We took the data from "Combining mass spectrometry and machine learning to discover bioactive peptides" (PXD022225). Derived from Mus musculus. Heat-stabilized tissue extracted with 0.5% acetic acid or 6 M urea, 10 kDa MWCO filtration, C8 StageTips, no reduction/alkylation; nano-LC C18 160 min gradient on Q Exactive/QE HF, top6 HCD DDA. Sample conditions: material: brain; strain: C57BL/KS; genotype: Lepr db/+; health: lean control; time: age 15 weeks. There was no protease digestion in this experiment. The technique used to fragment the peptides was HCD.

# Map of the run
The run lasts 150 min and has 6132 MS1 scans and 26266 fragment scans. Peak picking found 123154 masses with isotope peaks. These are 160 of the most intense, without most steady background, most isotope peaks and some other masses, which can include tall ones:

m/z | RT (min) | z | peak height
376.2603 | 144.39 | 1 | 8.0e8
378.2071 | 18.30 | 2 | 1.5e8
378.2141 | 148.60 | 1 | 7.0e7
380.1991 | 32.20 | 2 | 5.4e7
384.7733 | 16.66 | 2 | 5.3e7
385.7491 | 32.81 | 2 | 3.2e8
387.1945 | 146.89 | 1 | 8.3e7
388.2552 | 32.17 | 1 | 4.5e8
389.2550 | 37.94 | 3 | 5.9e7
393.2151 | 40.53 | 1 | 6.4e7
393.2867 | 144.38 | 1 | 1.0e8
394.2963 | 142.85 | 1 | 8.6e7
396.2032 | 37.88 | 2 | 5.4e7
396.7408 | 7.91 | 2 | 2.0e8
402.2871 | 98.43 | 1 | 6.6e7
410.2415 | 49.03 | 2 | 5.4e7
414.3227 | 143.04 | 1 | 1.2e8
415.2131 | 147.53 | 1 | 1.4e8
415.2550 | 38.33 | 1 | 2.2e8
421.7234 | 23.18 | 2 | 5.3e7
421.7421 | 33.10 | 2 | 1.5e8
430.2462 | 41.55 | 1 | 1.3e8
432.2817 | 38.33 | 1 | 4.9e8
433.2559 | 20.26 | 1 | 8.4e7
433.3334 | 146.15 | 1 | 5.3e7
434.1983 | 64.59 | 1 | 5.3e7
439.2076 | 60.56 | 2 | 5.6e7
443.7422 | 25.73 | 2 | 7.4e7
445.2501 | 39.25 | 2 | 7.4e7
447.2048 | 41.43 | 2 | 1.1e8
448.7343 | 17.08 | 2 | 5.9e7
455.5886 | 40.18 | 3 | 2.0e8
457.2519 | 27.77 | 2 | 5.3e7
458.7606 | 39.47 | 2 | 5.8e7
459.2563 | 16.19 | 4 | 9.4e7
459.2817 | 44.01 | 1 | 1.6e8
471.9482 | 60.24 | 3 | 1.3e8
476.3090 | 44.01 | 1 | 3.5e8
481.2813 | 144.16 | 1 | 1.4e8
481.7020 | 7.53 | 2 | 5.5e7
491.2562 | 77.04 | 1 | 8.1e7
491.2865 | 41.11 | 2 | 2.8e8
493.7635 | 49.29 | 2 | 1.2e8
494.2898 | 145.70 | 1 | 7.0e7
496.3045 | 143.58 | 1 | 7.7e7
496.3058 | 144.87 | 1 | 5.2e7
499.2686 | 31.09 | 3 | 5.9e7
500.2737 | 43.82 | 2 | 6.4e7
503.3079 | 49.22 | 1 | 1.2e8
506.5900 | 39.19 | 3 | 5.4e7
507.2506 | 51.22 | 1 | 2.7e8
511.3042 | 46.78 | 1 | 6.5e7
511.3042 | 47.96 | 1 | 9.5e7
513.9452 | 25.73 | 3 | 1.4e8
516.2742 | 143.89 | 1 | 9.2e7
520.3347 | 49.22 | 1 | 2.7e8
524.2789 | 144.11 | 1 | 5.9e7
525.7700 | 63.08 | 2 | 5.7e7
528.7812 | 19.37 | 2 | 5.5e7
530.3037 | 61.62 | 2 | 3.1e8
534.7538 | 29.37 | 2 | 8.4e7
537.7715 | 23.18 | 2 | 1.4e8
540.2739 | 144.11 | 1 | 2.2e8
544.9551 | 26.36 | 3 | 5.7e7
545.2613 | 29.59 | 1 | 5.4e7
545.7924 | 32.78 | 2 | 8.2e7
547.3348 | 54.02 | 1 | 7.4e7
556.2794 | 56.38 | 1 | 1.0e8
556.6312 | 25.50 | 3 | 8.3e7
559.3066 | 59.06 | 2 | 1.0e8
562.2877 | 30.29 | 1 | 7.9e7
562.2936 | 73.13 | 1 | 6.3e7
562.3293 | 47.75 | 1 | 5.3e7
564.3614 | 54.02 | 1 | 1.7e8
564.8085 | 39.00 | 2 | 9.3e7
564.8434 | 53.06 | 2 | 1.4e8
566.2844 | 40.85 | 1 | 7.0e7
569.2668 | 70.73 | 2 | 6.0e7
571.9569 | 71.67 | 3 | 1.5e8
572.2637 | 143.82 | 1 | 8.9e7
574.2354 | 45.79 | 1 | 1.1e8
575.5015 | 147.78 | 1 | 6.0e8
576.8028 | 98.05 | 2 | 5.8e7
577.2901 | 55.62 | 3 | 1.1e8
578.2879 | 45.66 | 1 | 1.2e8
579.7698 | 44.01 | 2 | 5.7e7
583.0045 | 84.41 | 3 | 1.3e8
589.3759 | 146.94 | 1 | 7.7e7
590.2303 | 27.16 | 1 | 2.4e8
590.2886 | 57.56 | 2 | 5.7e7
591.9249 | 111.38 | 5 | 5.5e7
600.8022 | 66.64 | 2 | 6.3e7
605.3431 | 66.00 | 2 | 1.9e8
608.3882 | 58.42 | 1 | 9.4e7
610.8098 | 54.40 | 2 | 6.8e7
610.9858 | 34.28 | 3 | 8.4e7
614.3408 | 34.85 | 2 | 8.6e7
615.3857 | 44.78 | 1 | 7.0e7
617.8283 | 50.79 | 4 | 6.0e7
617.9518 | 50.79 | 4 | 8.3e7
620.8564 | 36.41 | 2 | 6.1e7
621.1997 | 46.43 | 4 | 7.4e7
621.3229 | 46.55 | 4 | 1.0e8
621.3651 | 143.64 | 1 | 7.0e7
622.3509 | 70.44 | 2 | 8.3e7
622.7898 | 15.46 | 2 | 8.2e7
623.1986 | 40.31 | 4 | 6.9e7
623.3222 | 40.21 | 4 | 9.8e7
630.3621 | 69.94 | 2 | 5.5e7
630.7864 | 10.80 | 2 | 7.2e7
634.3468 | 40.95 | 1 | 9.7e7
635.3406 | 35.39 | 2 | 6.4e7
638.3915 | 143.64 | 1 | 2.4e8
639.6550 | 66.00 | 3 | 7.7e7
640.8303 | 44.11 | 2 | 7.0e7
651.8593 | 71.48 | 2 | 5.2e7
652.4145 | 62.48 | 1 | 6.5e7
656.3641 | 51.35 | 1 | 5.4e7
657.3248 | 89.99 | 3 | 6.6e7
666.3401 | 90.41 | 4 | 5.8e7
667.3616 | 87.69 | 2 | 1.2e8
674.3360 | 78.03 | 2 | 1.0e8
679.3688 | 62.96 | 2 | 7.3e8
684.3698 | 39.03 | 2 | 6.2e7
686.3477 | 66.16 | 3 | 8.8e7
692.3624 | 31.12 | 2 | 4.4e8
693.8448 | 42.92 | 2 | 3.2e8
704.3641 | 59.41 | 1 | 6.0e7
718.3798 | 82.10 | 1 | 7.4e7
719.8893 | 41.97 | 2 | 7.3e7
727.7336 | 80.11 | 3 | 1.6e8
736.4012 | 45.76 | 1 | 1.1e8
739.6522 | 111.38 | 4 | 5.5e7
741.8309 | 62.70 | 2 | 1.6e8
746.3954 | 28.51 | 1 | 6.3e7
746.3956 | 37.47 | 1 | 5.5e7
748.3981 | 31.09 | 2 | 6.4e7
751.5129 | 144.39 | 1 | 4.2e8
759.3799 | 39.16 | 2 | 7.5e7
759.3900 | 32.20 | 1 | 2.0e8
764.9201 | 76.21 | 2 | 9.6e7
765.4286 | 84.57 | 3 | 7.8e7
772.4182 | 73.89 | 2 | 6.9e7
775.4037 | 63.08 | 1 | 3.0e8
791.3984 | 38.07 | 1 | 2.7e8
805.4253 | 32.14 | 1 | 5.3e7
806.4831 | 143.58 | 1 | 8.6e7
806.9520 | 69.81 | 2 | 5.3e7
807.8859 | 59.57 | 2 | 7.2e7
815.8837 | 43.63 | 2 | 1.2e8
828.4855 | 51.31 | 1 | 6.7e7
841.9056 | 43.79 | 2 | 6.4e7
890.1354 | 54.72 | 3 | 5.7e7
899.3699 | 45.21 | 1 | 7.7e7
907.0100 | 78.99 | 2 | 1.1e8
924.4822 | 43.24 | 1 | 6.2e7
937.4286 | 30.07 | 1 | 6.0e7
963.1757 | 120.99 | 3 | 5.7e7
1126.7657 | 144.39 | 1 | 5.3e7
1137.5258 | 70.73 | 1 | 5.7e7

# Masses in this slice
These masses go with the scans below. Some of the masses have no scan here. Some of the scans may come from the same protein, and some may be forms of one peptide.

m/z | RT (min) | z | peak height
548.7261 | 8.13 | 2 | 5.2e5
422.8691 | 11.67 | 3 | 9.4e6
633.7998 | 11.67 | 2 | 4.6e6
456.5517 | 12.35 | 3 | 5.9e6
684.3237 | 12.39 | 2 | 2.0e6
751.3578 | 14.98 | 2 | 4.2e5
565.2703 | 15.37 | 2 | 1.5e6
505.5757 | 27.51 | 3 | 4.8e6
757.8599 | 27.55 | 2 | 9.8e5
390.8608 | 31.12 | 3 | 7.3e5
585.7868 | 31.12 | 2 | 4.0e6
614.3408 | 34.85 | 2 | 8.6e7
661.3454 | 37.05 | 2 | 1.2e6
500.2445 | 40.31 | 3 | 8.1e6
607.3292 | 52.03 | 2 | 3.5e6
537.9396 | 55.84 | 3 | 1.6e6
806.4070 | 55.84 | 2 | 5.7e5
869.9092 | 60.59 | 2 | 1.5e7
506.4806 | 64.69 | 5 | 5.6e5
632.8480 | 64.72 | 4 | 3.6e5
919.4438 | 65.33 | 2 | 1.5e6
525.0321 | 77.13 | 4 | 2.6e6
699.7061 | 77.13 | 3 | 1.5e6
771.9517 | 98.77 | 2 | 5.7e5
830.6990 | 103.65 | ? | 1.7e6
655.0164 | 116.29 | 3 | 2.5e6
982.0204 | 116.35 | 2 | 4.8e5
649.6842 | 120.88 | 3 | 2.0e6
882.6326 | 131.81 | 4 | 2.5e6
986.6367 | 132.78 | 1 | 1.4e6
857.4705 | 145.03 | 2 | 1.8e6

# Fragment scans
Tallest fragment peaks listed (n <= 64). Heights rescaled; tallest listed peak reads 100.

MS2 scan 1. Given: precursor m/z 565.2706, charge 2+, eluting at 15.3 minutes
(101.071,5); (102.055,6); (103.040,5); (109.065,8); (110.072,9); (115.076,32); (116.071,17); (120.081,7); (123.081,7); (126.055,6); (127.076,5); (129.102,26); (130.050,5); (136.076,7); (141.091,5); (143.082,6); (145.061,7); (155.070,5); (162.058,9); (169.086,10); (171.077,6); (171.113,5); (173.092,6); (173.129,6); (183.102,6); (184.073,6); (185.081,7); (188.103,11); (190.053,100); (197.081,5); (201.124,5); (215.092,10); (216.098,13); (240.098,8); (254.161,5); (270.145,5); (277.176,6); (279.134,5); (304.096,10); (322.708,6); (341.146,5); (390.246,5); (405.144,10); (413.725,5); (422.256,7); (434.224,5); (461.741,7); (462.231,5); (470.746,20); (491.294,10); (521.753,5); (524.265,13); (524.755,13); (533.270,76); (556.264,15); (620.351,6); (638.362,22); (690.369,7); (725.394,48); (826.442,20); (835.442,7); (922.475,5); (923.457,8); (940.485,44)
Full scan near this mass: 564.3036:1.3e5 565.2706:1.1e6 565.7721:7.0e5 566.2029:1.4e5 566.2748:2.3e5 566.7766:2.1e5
Interpreted peaks:
390.246: y3 +RKS
491.294: y4 +T
638.362: y5 +F
725.394: y6 +S
826.442: y7 +T
413.725: y7++
940.485: y8 +N
470.746: y8++
190.053: b1 +[+42.0106]-M[+15.9949]
304.096: b2 +N
405.144: b3 +T
620.351: y5-H2O
922.475: y8-H2O
923.457: y8-NH3
461.741: y8-H2O++
462.231: y8-NH3++
240.098: b2-CH4SO
341.146: b3-CH4SO
162.058: a1
533.270: p-CH4SO++
556.264: p-H2O++
188.103: int(NT-CO)
216.098: int(NT)
120.081: imm(F)
Candidate: [+42.0106]-M[+15.9949]NTSFTRKS
ID confidence: confident

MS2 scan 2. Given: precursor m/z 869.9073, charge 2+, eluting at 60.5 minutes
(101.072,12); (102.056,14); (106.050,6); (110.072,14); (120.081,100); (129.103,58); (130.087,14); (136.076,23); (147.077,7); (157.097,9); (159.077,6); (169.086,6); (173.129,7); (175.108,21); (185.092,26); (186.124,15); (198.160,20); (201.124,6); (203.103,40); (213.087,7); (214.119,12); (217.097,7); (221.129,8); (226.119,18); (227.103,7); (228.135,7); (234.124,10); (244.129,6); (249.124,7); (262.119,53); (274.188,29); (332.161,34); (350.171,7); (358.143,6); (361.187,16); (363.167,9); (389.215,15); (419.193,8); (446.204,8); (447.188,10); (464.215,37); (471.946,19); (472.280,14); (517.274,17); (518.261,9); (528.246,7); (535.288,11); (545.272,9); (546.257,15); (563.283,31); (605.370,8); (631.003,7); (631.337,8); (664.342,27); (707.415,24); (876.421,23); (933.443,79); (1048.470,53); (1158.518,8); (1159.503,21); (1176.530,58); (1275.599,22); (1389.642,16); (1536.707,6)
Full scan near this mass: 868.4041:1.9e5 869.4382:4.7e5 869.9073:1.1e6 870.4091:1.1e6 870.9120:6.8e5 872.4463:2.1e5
Interpreted peaks:
274.188: y2 +RV
389.215: y3 +D
517.274: y4 +Q
664.342: y5 +F
876.421: y7 +PD
933.443: y8 +G
1048.470: y9 +D
1176.530: y10 +Q
1275.599: y11 +V
1389.642: y12 +N
1536.707: y13 +F
203.103: b2 +TT
350.171: b3 +F
464.215: b4 +N
563.283: b5 +V
1158.518: y10-H2O
1159.503: y10-NH3
185.092: b2-H2O
332.161: b3-H2O
446.204: b4-H2O
447.188: b4-NH3
545.272: b5-H2O
546.257: b5-NH3
175.108: a2
535.288: a5
186.124: int(NV-CO)
213.087: int(PD)
214.119: int(NV)
221.129: int(TF-CO)
228.135: int(VQ)
234.124: int(FN-CO)
249.124: int(TF)
262.119: int(FN)
361.187: int(FNV)
363.167: int(TFN)
101.072: imm(Q)
120.081: imm(F)
Candidate: TTFNVQDGPDFQDRV
ID confidence: confident

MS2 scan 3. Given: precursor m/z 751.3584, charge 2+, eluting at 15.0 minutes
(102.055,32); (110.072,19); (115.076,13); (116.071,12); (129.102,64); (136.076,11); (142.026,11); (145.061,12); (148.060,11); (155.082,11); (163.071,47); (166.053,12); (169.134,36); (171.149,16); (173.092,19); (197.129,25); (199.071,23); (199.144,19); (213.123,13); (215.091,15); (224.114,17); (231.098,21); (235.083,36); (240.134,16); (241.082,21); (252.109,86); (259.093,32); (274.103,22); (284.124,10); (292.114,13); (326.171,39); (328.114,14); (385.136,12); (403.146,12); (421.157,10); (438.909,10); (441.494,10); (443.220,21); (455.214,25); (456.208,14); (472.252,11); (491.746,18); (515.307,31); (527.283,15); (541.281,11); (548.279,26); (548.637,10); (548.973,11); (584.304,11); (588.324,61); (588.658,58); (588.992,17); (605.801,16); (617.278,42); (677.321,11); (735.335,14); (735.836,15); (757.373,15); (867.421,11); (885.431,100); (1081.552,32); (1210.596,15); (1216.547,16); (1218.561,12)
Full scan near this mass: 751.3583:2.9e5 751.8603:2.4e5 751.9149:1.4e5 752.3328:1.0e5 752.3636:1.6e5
Interpreted peaks:
163.071: y2 +SG
292.114: y3 +E
421.157: y4 +E
617.278: y6 +PV
173.092: b2 +AT
527.283: b5 +EKP
757.373: b7 +TE
885.431: b8 +Q
443.220: b8++
491.746: b9++ +P
1081.552: b10 +V
541.281: b10++
1210.596: b11 +E
605.801: b11++
145.061: y2-H2O
274.103: y3-H2O
403.146: y4-H2O
155.082: b2-H2O
284.124: b3-H2O
867.421: b8-H2O
326.171: int(PVE)
455.214: int(PVEE)
456.208: int(PTEQ)
102.055: imm(E)
Candidate: ATEKPTEQPVEESG
ID confidence: confident

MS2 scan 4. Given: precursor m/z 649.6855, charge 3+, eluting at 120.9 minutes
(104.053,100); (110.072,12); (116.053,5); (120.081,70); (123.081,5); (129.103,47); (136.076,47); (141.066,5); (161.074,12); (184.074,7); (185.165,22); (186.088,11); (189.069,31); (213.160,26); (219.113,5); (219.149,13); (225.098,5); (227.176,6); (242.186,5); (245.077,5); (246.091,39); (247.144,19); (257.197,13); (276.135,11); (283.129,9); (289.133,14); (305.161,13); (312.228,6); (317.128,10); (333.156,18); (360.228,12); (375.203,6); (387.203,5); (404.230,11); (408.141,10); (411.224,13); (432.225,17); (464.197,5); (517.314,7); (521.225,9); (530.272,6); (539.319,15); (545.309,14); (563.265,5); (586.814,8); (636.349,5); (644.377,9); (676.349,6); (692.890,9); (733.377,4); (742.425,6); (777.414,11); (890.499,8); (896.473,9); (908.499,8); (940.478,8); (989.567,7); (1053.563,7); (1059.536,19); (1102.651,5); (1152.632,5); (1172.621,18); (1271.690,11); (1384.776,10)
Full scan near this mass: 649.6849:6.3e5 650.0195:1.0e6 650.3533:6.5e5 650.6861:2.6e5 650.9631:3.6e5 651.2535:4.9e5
Interpreted peaks:
283.129: y2 +YT
411.224: y3 +K
539.319: y4 +K
896.473: y7 +DEI
1059.536: y8 +Y
530.272: y8++
1172.621: y9 +L
586.814: y9++
1271.690: y10 +V
636.349: y10++
1384.776: y11 +L
692.890: y11++
742.425: y12++ +V
908.499: y16++
189.069: b2 +MG
246.091: b3 +G
317.128: b4 +A
464.197: b5 +F
563.265: b6 +V
676.349: b7 +L
161.074: a2
289.133: a4
185.165: int(VL-CO)
186.088: int(GGA)
213.160: int(VL)
219.113: int(AF)
219.149: int(FV-CO)
242.186: int(IK)
245.077: int(DE)
247.144: int(FV)
257.197: int(KK)
276.135: int(GAF)
312.228: int(VLV)
333.156: int(GGAF)
360.228: int(FVL)
375.203: int(GAFV)
408.141: int(YDE)
521.225: int(LYDE)
104.053: imm(M)
120.081: imm(F)
136.076: imm(Y)
Candidate: MGGAFVLVLYDEIKKYT
ID confidence: confident

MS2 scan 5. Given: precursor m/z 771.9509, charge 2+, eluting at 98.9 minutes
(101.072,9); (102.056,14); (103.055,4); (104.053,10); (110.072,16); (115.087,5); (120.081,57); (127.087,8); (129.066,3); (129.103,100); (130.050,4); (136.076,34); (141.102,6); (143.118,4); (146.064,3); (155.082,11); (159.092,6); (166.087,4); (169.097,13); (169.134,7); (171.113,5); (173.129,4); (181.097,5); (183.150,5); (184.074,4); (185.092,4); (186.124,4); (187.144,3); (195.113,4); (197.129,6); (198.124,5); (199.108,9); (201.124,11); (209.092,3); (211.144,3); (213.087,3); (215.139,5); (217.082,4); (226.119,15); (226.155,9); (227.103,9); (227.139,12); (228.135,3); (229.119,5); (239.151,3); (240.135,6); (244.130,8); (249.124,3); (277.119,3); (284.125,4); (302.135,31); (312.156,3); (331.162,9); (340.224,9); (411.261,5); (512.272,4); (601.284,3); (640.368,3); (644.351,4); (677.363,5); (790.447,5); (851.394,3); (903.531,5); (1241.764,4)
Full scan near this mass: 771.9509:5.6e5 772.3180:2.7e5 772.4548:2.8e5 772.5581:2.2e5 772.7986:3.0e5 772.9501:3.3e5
Interpreted peaks:
302.135: y3 +PAD
512.272: y5 +PL
640.368: y6 +K
227.139: b2 +[+42.0106]-AL
340.224: b3 +L
411.261: b4 +A
677.363: b6 +EH
790.447: b7 +L
903.531: b8 +L
1241.764: b11 +KPL
284.125: y3-H2O
102.056: imm(E)
110.072: imm(H)
Candidate: [+42.0106]-ALLAEHLLKPLPAD
ID confidence: confident

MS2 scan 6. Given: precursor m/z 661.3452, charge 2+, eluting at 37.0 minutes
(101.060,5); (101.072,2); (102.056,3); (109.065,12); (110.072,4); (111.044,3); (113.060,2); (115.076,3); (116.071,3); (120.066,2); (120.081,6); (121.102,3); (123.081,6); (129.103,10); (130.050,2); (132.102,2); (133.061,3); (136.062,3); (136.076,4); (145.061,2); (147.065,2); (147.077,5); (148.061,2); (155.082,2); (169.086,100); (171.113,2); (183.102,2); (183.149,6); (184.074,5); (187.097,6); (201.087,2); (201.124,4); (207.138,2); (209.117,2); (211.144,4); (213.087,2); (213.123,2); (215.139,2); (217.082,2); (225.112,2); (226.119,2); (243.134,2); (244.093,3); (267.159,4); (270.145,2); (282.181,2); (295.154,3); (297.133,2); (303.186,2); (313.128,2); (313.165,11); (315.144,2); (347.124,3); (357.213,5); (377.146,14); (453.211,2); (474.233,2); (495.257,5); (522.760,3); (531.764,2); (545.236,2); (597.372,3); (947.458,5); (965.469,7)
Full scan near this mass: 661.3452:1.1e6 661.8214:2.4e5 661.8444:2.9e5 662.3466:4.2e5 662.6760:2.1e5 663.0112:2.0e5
Interpreted peaks:
147.077: y2 +AG
357.213: y4 +PL
270.145: b3 +APT
495.257: b5 +PQ
965.469: b11
947.458: b11-H2O
101.072: imm(Q)
Candidate: APTPQPGTGGTPLAG
ID confidence: fairly confident

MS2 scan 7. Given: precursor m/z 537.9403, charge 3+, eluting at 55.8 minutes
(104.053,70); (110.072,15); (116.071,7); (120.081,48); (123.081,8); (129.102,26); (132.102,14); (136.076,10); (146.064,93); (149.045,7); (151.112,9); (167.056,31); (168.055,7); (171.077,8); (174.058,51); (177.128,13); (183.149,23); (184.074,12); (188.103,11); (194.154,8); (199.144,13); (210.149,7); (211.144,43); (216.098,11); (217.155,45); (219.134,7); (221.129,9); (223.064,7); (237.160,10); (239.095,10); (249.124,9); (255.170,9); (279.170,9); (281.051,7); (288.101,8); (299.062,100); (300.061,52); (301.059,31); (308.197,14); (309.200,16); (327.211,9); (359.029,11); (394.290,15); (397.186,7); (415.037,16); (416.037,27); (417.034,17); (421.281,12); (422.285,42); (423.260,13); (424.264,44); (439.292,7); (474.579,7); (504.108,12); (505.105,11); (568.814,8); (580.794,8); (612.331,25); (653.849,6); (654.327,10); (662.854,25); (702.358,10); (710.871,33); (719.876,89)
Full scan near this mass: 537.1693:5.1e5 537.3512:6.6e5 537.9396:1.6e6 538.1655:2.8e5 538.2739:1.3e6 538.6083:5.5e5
Interpreted peaks:
132.102: y1 +L
279.170: y2 +F
568.814: y9++
612.331: y10++ +S
662.854: y11++ +T
719.876: y12++ +N
174.058: b1 +[+42.0106]-M
288.101: b2 +N
653.849: y11-H2O++
710.871: y12-H2O++
146.064: a1
104.053: imm(M)
110.072: imm(H)
120.081: imm(F)
Candidate: [+42.0106]-MNTSFTRKSHTFL
ID confidence: confident

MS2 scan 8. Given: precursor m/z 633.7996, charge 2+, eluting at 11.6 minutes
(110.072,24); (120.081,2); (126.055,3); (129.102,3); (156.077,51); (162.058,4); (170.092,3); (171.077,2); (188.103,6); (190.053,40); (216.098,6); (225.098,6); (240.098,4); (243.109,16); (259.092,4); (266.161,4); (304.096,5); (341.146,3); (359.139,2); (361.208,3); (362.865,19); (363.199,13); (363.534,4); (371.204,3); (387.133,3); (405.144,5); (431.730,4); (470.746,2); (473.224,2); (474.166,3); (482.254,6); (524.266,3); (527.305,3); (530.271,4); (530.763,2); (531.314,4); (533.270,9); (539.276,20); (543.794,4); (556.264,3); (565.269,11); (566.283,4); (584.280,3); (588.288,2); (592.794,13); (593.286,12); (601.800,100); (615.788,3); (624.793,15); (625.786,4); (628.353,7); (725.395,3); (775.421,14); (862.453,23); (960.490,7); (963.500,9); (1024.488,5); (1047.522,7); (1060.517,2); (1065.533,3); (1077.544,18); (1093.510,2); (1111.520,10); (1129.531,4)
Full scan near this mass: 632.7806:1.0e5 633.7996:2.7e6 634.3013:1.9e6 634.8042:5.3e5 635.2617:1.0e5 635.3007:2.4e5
Against scan 1, this peptide measures about 137.06 Da heavier. The peaks in common include that scan's b1, b2 and b3. Moved by the same mass: scan 1's y3 to 527.305 (y4 here), y4 to 628.353 (y5 here), y5 to 775.421 (y6 here), y6 to 862.453 (y7 here), y7 to 963.500 (y8 here).
Interpreted peaks:
156.077: y1 +H
243.109: y2 +S
371.204: y3 +K
527.305: y4 +R
628.353: y5 +T
775.421: y6 +F
862.453: y7 +S
431.730: y7++
963.500: y8 +T
482.254: y8++
1077.544: y9 +N
539.276: y9++
190.053: b1 +[+42.0106]-M[+15.9949]
304.096: b2 +N
405.144: b3 +T
1024.488: b8
1111.520: b9 +S
556.264: b9++
225.098: y2-H2O
1060.517: y9-NH3
530.271: y9-H2O++
530.763: y9-NH3++
240.098: b2-CH4SO
341.146: b3-CH4SO
387.133: b3-H2O
474.166: b4-H2O
960.490: b8-CH4SO
1047.522: b9-CH4SO
1093.510: b9-H2O
162.058: a1
601.800: p-CH4SO++
624.793: p-H2O++
188.103: int(NT-CO)
216.098: int(NT)
110.072: imm(H)
120.081: imm(F)
Candidate: [+42.0106]-M[+15.9949]NTSFTRKSH
ID confidence: confident

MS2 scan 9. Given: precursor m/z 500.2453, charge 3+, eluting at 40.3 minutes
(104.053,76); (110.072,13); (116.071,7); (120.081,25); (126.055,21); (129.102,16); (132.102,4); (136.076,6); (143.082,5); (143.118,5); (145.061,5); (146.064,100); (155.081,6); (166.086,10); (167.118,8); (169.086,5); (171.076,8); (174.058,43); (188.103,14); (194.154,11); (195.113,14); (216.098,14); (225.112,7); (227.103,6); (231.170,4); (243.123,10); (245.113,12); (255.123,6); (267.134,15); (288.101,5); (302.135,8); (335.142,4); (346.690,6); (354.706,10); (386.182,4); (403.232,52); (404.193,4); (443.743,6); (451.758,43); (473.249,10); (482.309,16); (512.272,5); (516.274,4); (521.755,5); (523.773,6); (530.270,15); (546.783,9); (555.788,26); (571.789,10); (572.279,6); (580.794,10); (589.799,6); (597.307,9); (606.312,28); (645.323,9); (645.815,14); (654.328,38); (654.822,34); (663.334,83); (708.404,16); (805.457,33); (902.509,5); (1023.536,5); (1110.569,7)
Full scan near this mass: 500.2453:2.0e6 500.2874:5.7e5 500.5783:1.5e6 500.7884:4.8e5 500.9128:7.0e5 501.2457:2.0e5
Against scan 7, the neutral mass is about 113.09 Da lighter. Shared peaks include that scan's b1 and b2. Moved by the same mass, divided by the ion's charge: that scan's y2 to 166.086 (y1 here), y9++ to 512.272 (y8++ here), y10++ to 555.788 (y9++ here), y11++ to 606.312 (y10++ here), y12++ to 663.334 (y11++ here).
Interpreted peaks:
166.086: y1 +F
267.134: y2 +T
404.193: y3 +H
1023.536: y8
512.272: y8++
1110.569: y9 +S
555.788: y9++
606.312: y10++ +T
663.334: y11++ +N
174.058: b1 +[+42.0106]-M
288.101: b2 +N
386.182: y3-H2O
546.783: y9-H2O++
597.307: y10-H2O++
654.328: y11-H2O++
654.822: y11-NH3++
146.064: a1
188.103: int(NT-CO)
216.098: int(NT)
104.053: imm(M)
110.072: imm(H)
120.081: imm(F)
Candidate: [+42.0106]-MNTSFTRKSHTF
ID confidence: confident

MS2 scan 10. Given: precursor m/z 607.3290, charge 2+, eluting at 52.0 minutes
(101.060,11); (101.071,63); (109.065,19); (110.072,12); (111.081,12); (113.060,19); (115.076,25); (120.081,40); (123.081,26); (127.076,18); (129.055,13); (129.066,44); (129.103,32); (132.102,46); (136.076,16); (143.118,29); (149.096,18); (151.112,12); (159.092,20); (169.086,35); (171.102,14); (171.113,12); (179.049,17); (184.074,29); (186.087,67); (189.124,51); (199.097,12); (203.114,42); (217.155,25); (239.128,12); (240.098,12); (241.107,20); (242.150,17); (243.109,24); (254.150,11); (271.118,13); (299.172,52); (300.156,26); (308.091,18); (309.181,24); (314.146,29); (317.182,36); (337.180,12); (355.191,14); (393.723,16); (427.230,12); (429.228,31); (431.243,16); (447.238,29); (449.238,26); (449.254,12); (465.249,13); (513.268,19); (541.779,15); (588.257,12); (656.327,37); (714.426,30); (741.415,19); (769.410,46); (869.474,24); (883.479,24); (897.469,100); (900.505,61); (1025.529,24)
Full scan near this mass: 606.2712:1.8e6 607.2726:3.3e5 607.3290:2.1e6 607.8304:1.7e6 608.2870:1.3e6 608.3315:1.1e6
Interpreted peaks:
132.102: y1 +L
189.124: y2 +G
317.182: y3 +Q
714.426: y6 +RLQ
900.505: y7 +W
129.066: b2 +AG
186.087: b3 +G
314.146: b4 +Q
656.327: b6 +WR
769.410: b7 +L
897.469: b8 +Q
449.238: b8++
1025.529: b9 +Q
513.268: b9++
541.779: b10++ +G
171.113: y2-H2O
299.172: y3-H2O
300.156: y3-NH3
427.230: y4-H2O
883.479: y7-NH3
101.071: a2
741.415: a7
869.474: a8
242.150: int(LQ)
243.109: int(GGQ)
159.092: imm(W)
Candidate: AGGQWRLQQGL
ID confidence: confident

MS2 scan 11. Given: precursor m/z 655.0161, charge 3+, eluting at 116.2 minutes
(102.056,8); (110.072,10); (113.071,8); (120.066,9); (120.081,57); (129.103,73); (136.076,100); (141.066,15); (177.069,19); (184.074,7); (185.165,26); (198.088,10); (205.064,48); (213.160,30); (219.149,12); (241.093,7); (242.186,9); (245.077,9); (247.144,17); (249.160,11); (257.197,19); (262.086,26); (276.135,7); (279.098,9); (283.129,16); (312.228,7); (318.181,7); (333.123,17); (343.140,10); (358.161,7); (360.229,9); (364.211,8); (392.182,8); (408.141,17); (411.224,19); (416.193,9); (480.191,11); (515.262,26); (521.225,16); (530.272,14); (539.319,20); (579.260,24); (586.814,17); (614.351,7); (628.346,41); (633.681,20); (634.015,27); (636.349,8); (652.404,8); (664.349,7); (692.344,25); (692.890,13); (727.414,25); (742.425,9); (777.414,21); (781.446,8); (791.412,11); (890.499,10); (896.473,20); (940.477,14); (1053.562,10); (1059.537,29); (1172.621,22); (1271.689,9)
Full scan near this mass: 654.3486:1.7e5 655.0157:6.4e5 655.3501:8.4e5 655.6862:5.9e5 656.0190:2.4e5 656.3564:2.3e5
Against scan 4, the neutral mass is about 15.99 Da heavier. The peaks in common include that scan's y8, y8++, y9, y9++, y10, y10++, y11++ and y12++. Shifted by that mass: that scan's b2 to 205.064, b3 to 262.086, b4 to 333.123, b5 to 480.191, b6 to 579.260.
Interpreted peaks:
120.066: y1 +T
283.129: y2 +Y
411.224: y3 +K
539.319: y4 +K
652.404: y5 +I
781.446: y6 +E
896.473: y7 +D
1059.537: y8 +Y
530.272: y8++
1172.621: y9 +L
586.814: y9++
1271.689: y10 +V
636.349: y10++
692.890: y11++ +L
742.425: y12++ +V
205.064: b2 +M[+15.9949]G
262.086: b3 +G
333.123: b4 +A
480.191: b5 +F
579.260: b6 +V
692.344: b7 +L
791.412: b8 +V
102.056: y1-H2O
141.066: b2-CH4SO
198.088: b3-CH4SO
416.193: b5-CH4SO
515.262: b6-CH4SO
628.346: b7-CH4SO
727.414: b8-CH4SO
177.069: a2
664.349: a7
633.681: p-CH4SO+++
185.165: int(VL-CO)
213.160: int(VL)
219.149: int(FV-CO)
242.186: int(IK)
245.077: int(DE)
247.144: int(FV)
257.197: int(KK)
276.135: int(GAF)
279.098: int(YD)
312.228: int(VLV)
318.181: int(AFV)
358.161: int(DEI)
360.229: int(FVL)
392.182: int(LYD)
408.141: int(YDE)
521.225: int(LYDE)
120.081: imm(F)
136.076: imm(Y)
634.015: p-CH4SO+++ M+1
Candidate: M[+15.9949]GGAFVLVLYDEIKKYT
ID confidence: confident

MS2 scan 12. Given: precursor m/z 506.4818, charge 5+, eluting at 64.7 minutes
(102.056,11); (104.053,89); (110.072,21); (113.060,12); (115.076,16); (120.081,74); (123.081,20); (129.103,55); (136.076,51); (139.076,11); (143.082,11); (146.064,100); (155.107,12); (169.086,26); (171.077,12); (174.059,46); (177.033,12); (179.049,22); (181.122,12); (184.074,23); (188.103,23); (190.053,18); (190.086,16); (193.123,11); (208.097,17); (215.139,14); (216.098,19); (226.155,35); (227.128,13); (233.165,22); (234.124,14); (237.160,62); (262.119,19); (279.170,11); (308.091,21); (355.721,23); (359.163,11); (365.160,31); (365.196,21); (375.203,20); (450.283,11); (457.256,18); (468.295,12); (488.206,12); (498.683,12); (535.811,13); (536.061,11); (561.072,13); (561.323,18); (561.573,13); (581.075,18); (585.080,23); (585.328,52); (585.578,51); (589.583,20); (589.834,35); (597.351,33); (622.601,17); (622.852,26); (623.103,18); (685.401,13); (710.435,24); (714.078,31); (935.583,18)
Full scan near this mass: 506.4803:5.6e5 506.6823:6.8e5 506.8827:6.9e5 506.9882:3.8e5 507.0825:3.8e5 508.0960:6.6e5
Interpreted peaks:
450.283: y3 +FRK
597.351: y4 +F
710.435: y5 +L
355.721: y5++
935.583: y7 +PK
468.295: y7++
714.078: y17+++
174.059: b1 +[+42.0106]-M
129.103: y1-H2O
146.064: a1
104.053: imm(M)
110.072: imm(H)
120.081: imm(F)
Candidate: [+42.0106]-MNTSFTRKSHTFLPKLFFRK
ID confidence: fairly confident

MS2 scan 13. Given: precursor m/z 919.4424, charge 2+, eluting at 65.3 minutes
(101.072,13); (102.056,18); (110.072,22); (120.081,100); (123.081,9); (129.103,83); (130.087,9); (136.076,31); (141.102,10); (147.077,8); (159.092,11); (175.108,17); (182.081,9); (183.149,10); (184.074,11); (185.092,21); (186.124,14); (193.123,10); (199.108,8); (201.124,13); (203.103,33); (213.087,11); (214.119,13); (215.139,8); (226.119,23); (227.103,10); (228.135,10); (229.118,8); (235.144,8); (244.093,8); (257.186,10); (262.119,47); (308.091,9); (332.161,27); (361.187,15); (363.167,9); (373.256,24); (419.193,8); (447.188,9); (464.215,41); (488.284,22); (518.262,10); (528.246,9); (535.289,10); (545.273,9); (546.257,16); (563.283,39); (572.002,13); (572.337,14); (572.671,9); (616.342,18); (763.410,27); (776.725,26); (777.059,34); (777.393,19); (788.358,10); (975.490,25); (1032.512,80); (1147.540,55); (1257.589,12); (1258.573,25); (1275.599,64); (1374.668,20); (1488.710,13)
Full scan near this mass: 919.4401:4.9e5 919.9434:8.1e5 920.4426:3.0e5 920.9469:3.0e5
Compared with scan 2, the neutral mass is about 99.07 Da heavier. Recurring here: scan 2's b2, b4 and b5. Moved by the same mass: scan 2's y2 to 373.256 (y3 here), y3 to 488.284 (y4 here), y4 to 616.342 (y5 here), y5 to 763.410 (y6 here), y7 to 975.490 (y8 here).
Interpreted peaks:
373.256: y3 +RVV
488.284: y4 +D
616.342: y5 +Q
763.410: y6 +F
975.490: y8 +PD
1032.512: y9 +G
1147.540: y10 +D
1275.599: y11 +Q
1374.668: y12 +V
1488.710: y13 +N
203.103: b2 +TT
464.215: b4 +FN
563.283: b5 +V
1257.589: y11-H2O
1258.573: y11-NH3
185.092: b2-H2O
332.161: b3-H2O
447.188: b4-NH3
545.273: b5-H2O
546.257: b5-NH3
788.358: b7-H2O
175.108: a2
535.289: a5
186.124: int(NV-CO)
213.087: int(PD)
214.119: int(NV)
228.135: int(VQ)
244.093: int(QD)
262.119: int(FN)
361.187: int(FNV)
363.167: int(TFN)
101.072: imm(Q)
120.081: imm(F)
Candidate: TTFNVQDGPDFQDRVV
ID confidence: confident

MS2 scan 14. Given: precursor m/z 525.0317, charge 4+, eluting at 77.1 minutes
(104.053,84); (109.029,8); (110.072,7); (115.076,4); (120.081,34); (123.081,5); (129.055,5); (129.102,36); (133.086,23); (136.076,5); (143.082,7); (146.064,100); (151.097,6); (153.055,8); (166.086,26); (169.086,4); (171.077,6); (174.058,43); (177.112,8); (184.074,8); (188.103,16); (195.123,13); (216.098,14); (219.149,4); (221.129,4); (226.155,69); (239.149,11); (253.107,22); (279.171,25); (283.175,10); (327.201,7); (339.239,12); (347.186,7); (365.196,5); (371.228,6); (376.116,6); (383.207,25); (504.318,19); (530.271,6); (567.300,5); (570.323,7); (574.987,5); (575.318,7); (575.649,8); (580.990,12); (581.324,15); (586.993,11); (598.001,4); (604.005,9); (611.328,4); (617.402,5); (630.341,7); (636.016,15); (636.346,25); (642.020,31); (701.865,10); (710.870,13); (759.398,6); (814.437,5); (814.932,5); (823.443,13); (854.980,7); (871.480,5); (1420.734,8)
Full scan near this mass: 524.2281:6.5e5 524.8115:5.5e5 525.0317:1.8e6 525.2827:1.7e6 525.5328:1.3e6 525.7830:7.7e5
Relative to scan 12, this peptide measures about 431.27 Da lighter. Shared peaks include scan 12's b1. Shifted by that mass, divided by the ion's charge: scan 12's y7 to 504.318 (y4 here), y17+++ to 570.323 (y14+++ here).
Interpreted peaks:
166.086: y1 +F
279.171: y2 +L
504.318: y4 +PK
617.402: y5 +L
854.980: y14++
570.323: y14+++
604.005: y15+++ +T
642.020: y16+++ +N
174.058: b1 +[+42.0106]-M
146.064: a1
188.103: int(NT-CO)
216.098: int(NT)
226.155: int(PK)
339.239: int(LPK)
104.053: imm(M)
110.072: imm(H)
120.081: imm(F)
Candidate: [+42.0106]-MNTSFTRKSHTFLPKLF
ID confidence: fairly confident

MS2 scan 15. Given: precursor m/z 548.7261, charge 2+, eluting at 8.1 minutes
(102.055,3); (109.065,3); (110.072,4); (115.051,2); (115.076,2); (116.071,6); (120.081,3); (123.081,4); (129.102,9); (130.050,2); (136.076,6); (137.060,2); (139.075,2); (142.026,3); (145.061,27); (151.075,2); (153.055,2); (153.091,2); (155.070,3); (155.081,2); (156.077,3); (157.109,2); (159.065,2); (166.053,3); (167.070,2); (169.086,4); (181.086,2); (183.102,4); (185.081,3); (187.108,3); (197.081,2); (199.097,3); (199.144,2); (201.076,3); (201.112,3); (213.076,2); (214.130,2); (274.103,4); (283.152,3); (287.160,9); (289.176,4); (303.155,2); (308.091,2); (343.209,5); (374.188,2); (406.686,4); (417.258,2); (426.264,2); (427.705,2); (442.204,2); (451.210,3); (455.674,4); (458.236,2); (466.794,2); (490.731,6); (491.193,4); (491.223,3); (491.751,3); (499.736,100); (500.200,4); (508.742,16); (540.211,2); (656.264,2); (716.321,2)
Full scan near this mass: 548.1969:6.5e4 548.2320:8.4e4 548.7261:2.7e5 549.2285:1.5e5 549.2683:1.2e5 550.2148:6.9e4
Interpreted peaks: -
Candidate: none found

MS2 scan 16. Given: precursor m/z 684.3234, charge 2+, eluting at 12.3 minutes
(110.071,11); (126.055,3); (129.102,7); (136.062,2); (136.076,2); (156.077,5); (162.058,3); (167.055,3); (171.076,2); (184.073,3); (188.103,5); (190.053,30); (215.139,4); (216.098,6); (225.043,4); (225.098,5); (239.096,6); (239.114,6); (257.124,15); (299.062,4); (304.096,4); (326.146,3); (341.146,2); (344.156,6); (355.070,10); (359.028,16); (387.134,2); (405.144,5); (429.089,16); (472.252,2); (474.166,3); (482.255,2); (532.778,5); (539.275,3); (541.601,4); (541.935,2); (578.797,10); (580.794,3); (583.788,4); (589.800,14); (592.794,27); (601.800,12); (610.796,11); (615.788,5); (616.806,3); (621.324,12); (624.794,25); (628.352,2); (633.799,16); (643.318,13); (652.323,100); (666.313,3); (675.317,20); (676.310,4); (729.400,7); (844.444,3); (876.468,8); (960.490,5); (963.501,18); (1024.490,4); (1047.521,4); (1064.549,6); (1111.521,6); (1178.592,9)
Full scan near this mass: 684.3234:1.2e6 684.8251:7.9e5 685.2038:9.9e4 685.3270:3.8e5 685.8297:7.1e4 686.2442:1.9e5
Compared with scan 8, the neutral mass is about 101.05 Da heavier. Shared peaks include that scan's b1, b2, b3, b8 and b9. Shifted by that mass: that scan's y1 to 257.124 (y2 here), y2 to 344.156 (y3 here), y3 to 472.252 (y4 here), y4 to 628.352 (y5 here), y5 to 729.400 (y6 here).
Interpreted peaks:
257.124: y2 +HT
344.156: y3 +S
472.252: y4 +K
628.352: y5 +R
729.400: y6 +T
876.468: y7 +F
963.501: y8 +S
482.255: y8++
1064.549: y9 +T
532.778: y9++
1178.592: y10 +N
589.800: y10++
190.053: b1 +[+42.0106]-M[+15.9949]
304.096: b2 +N
405.144: b3 +T
1024.490: b8
1111.521: b9 +S
624.794: b10++ +H
239.114: y2-H2O
326.146: y3-H2O
1047.521: y9-NH3
580.794: y10-H2O++
341.146: b3-CH4SO
387.134: b3-H2O
474.166: b4-H2O
960.490: b8-CH4SO
615.788: b10-H2O++
162.058: a1
652.323: p-CH4SO++
675.317: p-H2O++
188.103: int(NT-CO)
216.098: int(NT)
225.098: int(SH)
110.071: imm(H)
Candidate: [+42.0106]-M[+15.9949]NTSFTRKSHT
ID confidence: confident

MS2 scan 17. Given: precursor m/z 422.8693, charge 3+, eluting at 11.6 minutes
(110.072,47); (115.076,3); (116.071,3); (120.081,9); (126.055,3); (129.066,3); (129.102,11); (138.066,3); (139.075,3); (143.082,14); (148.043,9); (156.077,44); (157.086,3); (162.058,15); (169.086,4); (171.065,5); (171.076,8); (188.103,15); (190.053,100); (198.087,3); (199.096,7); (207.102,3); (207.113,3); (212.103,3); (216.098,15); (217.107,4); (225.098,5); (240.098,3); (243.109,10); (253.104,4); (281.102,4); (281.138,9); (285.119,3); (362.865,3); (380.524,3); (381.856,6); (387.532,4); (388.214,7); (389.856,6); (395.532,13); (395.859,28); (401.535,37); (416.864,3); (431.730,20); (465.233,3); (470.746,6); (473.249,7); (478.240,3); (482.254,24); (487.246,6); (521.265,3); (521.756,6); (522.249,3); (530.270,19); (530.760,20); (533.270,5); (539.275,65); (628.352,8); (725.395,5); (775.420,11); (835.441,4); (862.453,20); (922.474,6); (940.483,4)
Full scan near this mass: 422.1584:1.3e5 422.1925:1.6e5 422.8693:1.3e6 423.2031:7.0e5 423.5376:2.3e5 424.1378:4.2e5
Same neutral mass as scan 8, at another charge and at about the same time. Shared peaks include scan 8's y1, y2, y5, y6, y7, y7++, y8++ and y9++.
Interpreted peaks:
156.077: y1 +H
243.109: y2 +S
628.352: y5 +TRK
775.420: y6 +F
388.214: y6++
862.453: y7 +S
431.730: y7++
482.254: y8++ +T
539.275: y9++ +N
190.053: b1 +[+42.0106]-M[+15.9949]
138.066: y1-H2O
225.098: y2-H2O
473.249: y8-H2O++
530.270: y9-H2O++
530.760: y9-NH3++
240.098: b2-CH4SO
162.058: a1
401.535: p-CH4SO+++
416.864: p-H2O+++
188.103: int(NT-CO)
198.087: int(NT-H2O)
216.098: int(NT)
110.072: imm(H)
120.081: imm(F)
Candidate: [+42.0106]-M[+15.9949]NTSFTRKSH
ID confidence: confident

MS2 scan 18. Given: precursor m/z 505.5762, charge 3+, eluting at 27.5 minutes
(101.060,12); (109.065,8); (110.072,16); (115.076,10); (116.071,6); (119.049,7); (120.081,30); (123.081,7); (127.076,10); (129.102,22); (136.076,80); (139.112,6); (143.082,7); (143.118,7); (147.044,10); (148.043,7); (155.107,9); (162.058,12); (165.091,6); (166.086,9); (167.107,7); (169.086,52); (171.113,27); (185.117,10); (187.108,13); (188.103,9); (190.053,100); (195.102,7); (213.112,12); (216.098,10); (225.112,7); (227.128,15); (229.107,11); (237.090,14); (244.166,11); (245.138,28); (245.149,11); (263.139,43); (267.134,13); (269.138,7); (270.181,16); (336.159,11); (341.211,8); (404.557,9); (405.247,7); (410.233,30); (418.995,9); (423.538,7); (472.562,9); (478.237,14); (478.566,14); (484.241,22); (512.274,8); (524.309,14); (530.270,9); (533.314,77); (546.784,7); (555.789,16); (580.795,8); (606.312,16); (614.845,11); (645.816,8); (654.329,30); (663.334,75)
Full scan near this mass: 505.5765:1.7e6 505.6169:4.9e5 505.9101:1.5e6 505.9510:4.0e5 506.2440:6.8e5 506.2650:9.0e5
Relative to scan 9, the neutral mass is about 15.99 Da heavier. The peaks in common include scan 9's y1, y2, y8++, y9++, y10++ and y11++. Shifted by that mass: that scan's b1 to 190.053.
Interpreted peaks:
166.086: y1 +F
267.134: y2 +T
512.274: y8++
555.789: y9++ +S
606.312: y10++ +T
663.334: y11++ +N
190.053: b1 +[+42.0106]-M[+15.9949]
546.784: y9-H2O++
654.329: y11-H2O++
162.058: a1
484.241: p-CH4SO+++
110.072: imm(H)
120.081: imm(F)
Candidate: [+42.0106]-M[+15.9949]NTSFTRKSHTF
ID confidence: confident

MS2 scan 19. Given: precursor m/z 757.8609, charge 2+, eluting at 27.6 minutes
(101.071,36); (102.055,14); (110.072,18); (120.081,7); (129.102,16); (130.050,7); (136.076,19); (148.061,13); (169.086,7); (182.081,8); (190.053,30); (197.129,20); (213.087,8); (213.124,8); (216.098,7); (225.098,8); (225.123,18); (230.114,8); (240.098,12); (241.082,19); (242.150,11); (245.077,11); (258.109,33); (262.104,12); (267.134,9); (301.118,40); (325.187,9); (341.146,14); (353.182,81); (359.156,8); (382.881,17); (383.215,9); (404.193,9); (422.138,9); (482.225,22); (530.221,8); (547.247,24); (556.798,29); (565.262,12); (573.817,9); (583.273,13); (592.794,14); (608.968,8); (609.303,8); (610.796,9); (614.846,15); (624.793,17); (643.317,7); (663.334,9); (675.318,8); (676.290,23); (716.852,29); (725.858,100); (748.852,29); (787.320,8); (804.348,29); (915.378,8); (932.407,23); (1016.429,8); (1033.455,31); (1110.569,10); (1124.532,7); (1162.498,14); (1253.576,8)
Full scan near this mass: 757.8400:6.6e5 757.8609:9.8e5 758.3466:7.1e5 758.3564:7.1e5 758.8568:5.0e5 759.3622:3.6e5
The same neutral mass as scan 18, in a different charge state and at about the same time. Recurring here: scan 18's b1, y2 and y11++.
Interpreted peaks:
267.134: y2 +TF
404.193: y3 +H
1110.569: y9
663.334: y11++ +NT
190.053: b1 +[+42.0106]-M[+15.9949]
624.793: b10++
675.318: b11++ +T
240.098: b2-CH4SO
341.146: b3-CH4SO
676.290: b6-CH4SO
725.858: p-CH4SO++
748.852: p-H2O++
110.072: imm(H)
120.081: imm(F)
Candidate: [+42.0106]-M[+15.9949]NTSFTRKSHTF
ID confidence: fairly confident

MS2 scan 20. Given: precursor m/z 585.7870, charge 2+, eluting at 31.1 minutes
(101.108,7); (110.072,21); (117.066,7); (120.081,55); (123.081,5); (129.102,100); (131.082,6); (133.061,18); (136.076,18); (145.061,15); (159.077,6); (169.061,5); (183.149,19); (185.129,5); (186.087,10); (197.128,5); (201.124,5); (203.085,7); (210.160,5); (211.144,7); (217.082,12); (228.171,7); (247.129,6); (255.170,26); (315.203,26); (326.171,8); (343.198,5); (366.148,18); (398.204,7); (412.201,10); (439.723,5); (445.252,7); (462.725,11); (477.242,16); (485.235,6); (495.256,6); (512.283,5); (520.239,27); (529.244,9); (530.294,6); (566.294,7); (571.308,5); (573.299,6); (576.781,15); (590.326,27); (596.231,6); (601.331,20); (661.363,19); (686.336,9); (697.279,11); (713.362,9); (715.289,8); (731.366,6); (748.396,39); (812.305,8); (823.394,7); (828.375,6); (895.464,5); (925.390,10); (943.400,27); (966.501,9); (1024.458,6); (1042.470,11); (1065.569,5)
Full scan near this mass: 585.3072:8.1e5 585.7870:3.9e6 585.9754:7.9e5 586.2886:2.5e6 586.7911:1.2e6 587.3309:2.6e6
Interpreted peaks:
247.129: y2 +DL
485.235: y4 +HT
715.289: y6 +DD
828.375: y7 +I
943.400: y8 +D
1042.470: y9 +V
228.171: b2 +KV
343.198: b3 +D
571.308: b5 +ID
686.336: b6 +D
823.394: b7 +H
412.201: b7++
462.725: b8++ +T
520.239: b9++ +D
697.279: y6-H2O
925.390: y8-H2O
1024.458: y9-H2O
210.160: b2-H2O
211.144: b2-NH3
326.171: b3-NH3
101.108: a1
315.203: a3
576.781: p-H2O++
110.072: imm(H)
Candidate: KVDIDDHTDL
ID confidence: confident

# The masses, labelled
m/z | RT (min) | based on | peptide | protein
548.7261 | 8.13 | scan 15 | no label | -
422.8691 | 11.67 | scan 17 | [+42.0106]-M[+15.9949]NTSFTRKSH | Cnp
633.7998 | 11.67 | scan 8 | [+42.0106]-M[+15.9949]NTSFTRKSH | Cnp
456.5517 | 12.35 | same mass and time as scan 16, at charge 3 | [+42.0106]-M[+15.9949]NTSFTRKSHT | Cnp
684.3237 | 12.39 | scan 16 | [+42.0106]-M[+15.9949]NTSFTRKSHT | Cnp
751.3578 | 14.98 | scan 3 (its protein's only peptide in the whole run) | ATEKPTEQPVEESG | Acsf3 (rests on one peptide)
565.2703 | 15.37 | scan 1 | [+42.0106]-M[+15.9949]NTSFTRKS | Cnp
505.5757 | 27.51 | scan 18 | [+42.0106]-M[+15.9949]NTSFTRKSHTF | Cnp
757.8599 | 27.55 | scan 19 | [+42.0106]-M[+15.9949]NTSFTRKSHTF | Cnp
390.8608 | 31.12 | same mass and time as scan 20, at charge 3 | KVDIDDHTDL | Txn2
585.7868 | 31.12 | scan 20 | KVDIDDHTDL | Txn2
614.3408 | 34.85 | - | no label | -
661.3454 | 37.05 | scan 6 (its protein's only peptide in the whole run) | APTPQPGTGGTPLAG | Pdk2 (rests on one peptide)
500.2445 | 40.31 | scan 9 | [+42.0106]-MNTSFTRKSHTF | Cnp
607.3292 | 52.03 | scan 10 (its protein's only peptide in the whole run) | AGGQWRLQQGL | Mrpl52 (rests on one peptide)
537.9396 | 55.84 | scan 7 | [+42.0106]-MNTSFTRKSHTFL | Cnp
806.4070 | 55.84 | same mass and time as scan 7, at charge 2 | [+42.0106]-MNTSFTRKSHTFL | Cnp
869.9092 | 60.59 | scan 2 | TTFNVQDGPDFQDRV | Txn2
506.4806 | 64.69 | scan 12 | [+42.0106]-MNTSFTRKSHTFLPKLFFRK | Cnp
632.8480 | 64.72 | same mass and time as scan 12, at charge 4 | [+42.0106]-MNTSFTRKSHTFLPKLFFRK | Cnp
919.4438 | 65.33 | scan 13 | TTFNVQDGPDFQDRVV | Txn2
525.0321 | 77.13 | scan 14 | [+42.0106]-MNTSFTRKSHTFLPKLF | Cnp
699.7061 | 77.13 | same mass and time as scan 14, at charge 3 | [+42.0106]-MNTSFTRKSHTFLPKLF | Cnp
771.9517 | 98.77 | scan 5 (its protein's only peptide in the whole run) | [+42.0106]-ALLAEHLLKPLPAD | Gltp (rests on one peptide)
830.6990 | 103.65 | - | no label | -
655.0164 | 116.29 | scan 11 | M[+15.9949]GGAFVLVLYDEIKKYT | Slc25a5
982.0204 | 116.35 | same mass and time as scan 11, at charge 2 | M[+15.9949]GGAFVLVLYDEIKKYT | Slc25a5
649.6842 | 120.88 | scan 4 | MGGAFVLVLYDEIKKYT | Slc25a5
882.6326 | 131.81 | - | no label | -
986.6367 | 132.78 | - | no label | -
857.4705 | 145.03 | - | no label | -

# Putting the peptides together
- Scans 1, 7, 8, 9, 12, 14, 16, 17, 18 and 19: 7 peptides of 2',3'-cyclic-nucleotide 3'-phosphodiesterase (Cnp, P16330). These scans cover residues 1-20 of its 420 residues.
- Scans 2, 13 and 20: 3 peptides of Thioredoxin, mitochondrial (Txn2, P97493). These scans cover residues 60-75 and 115-124 of its 166 residues.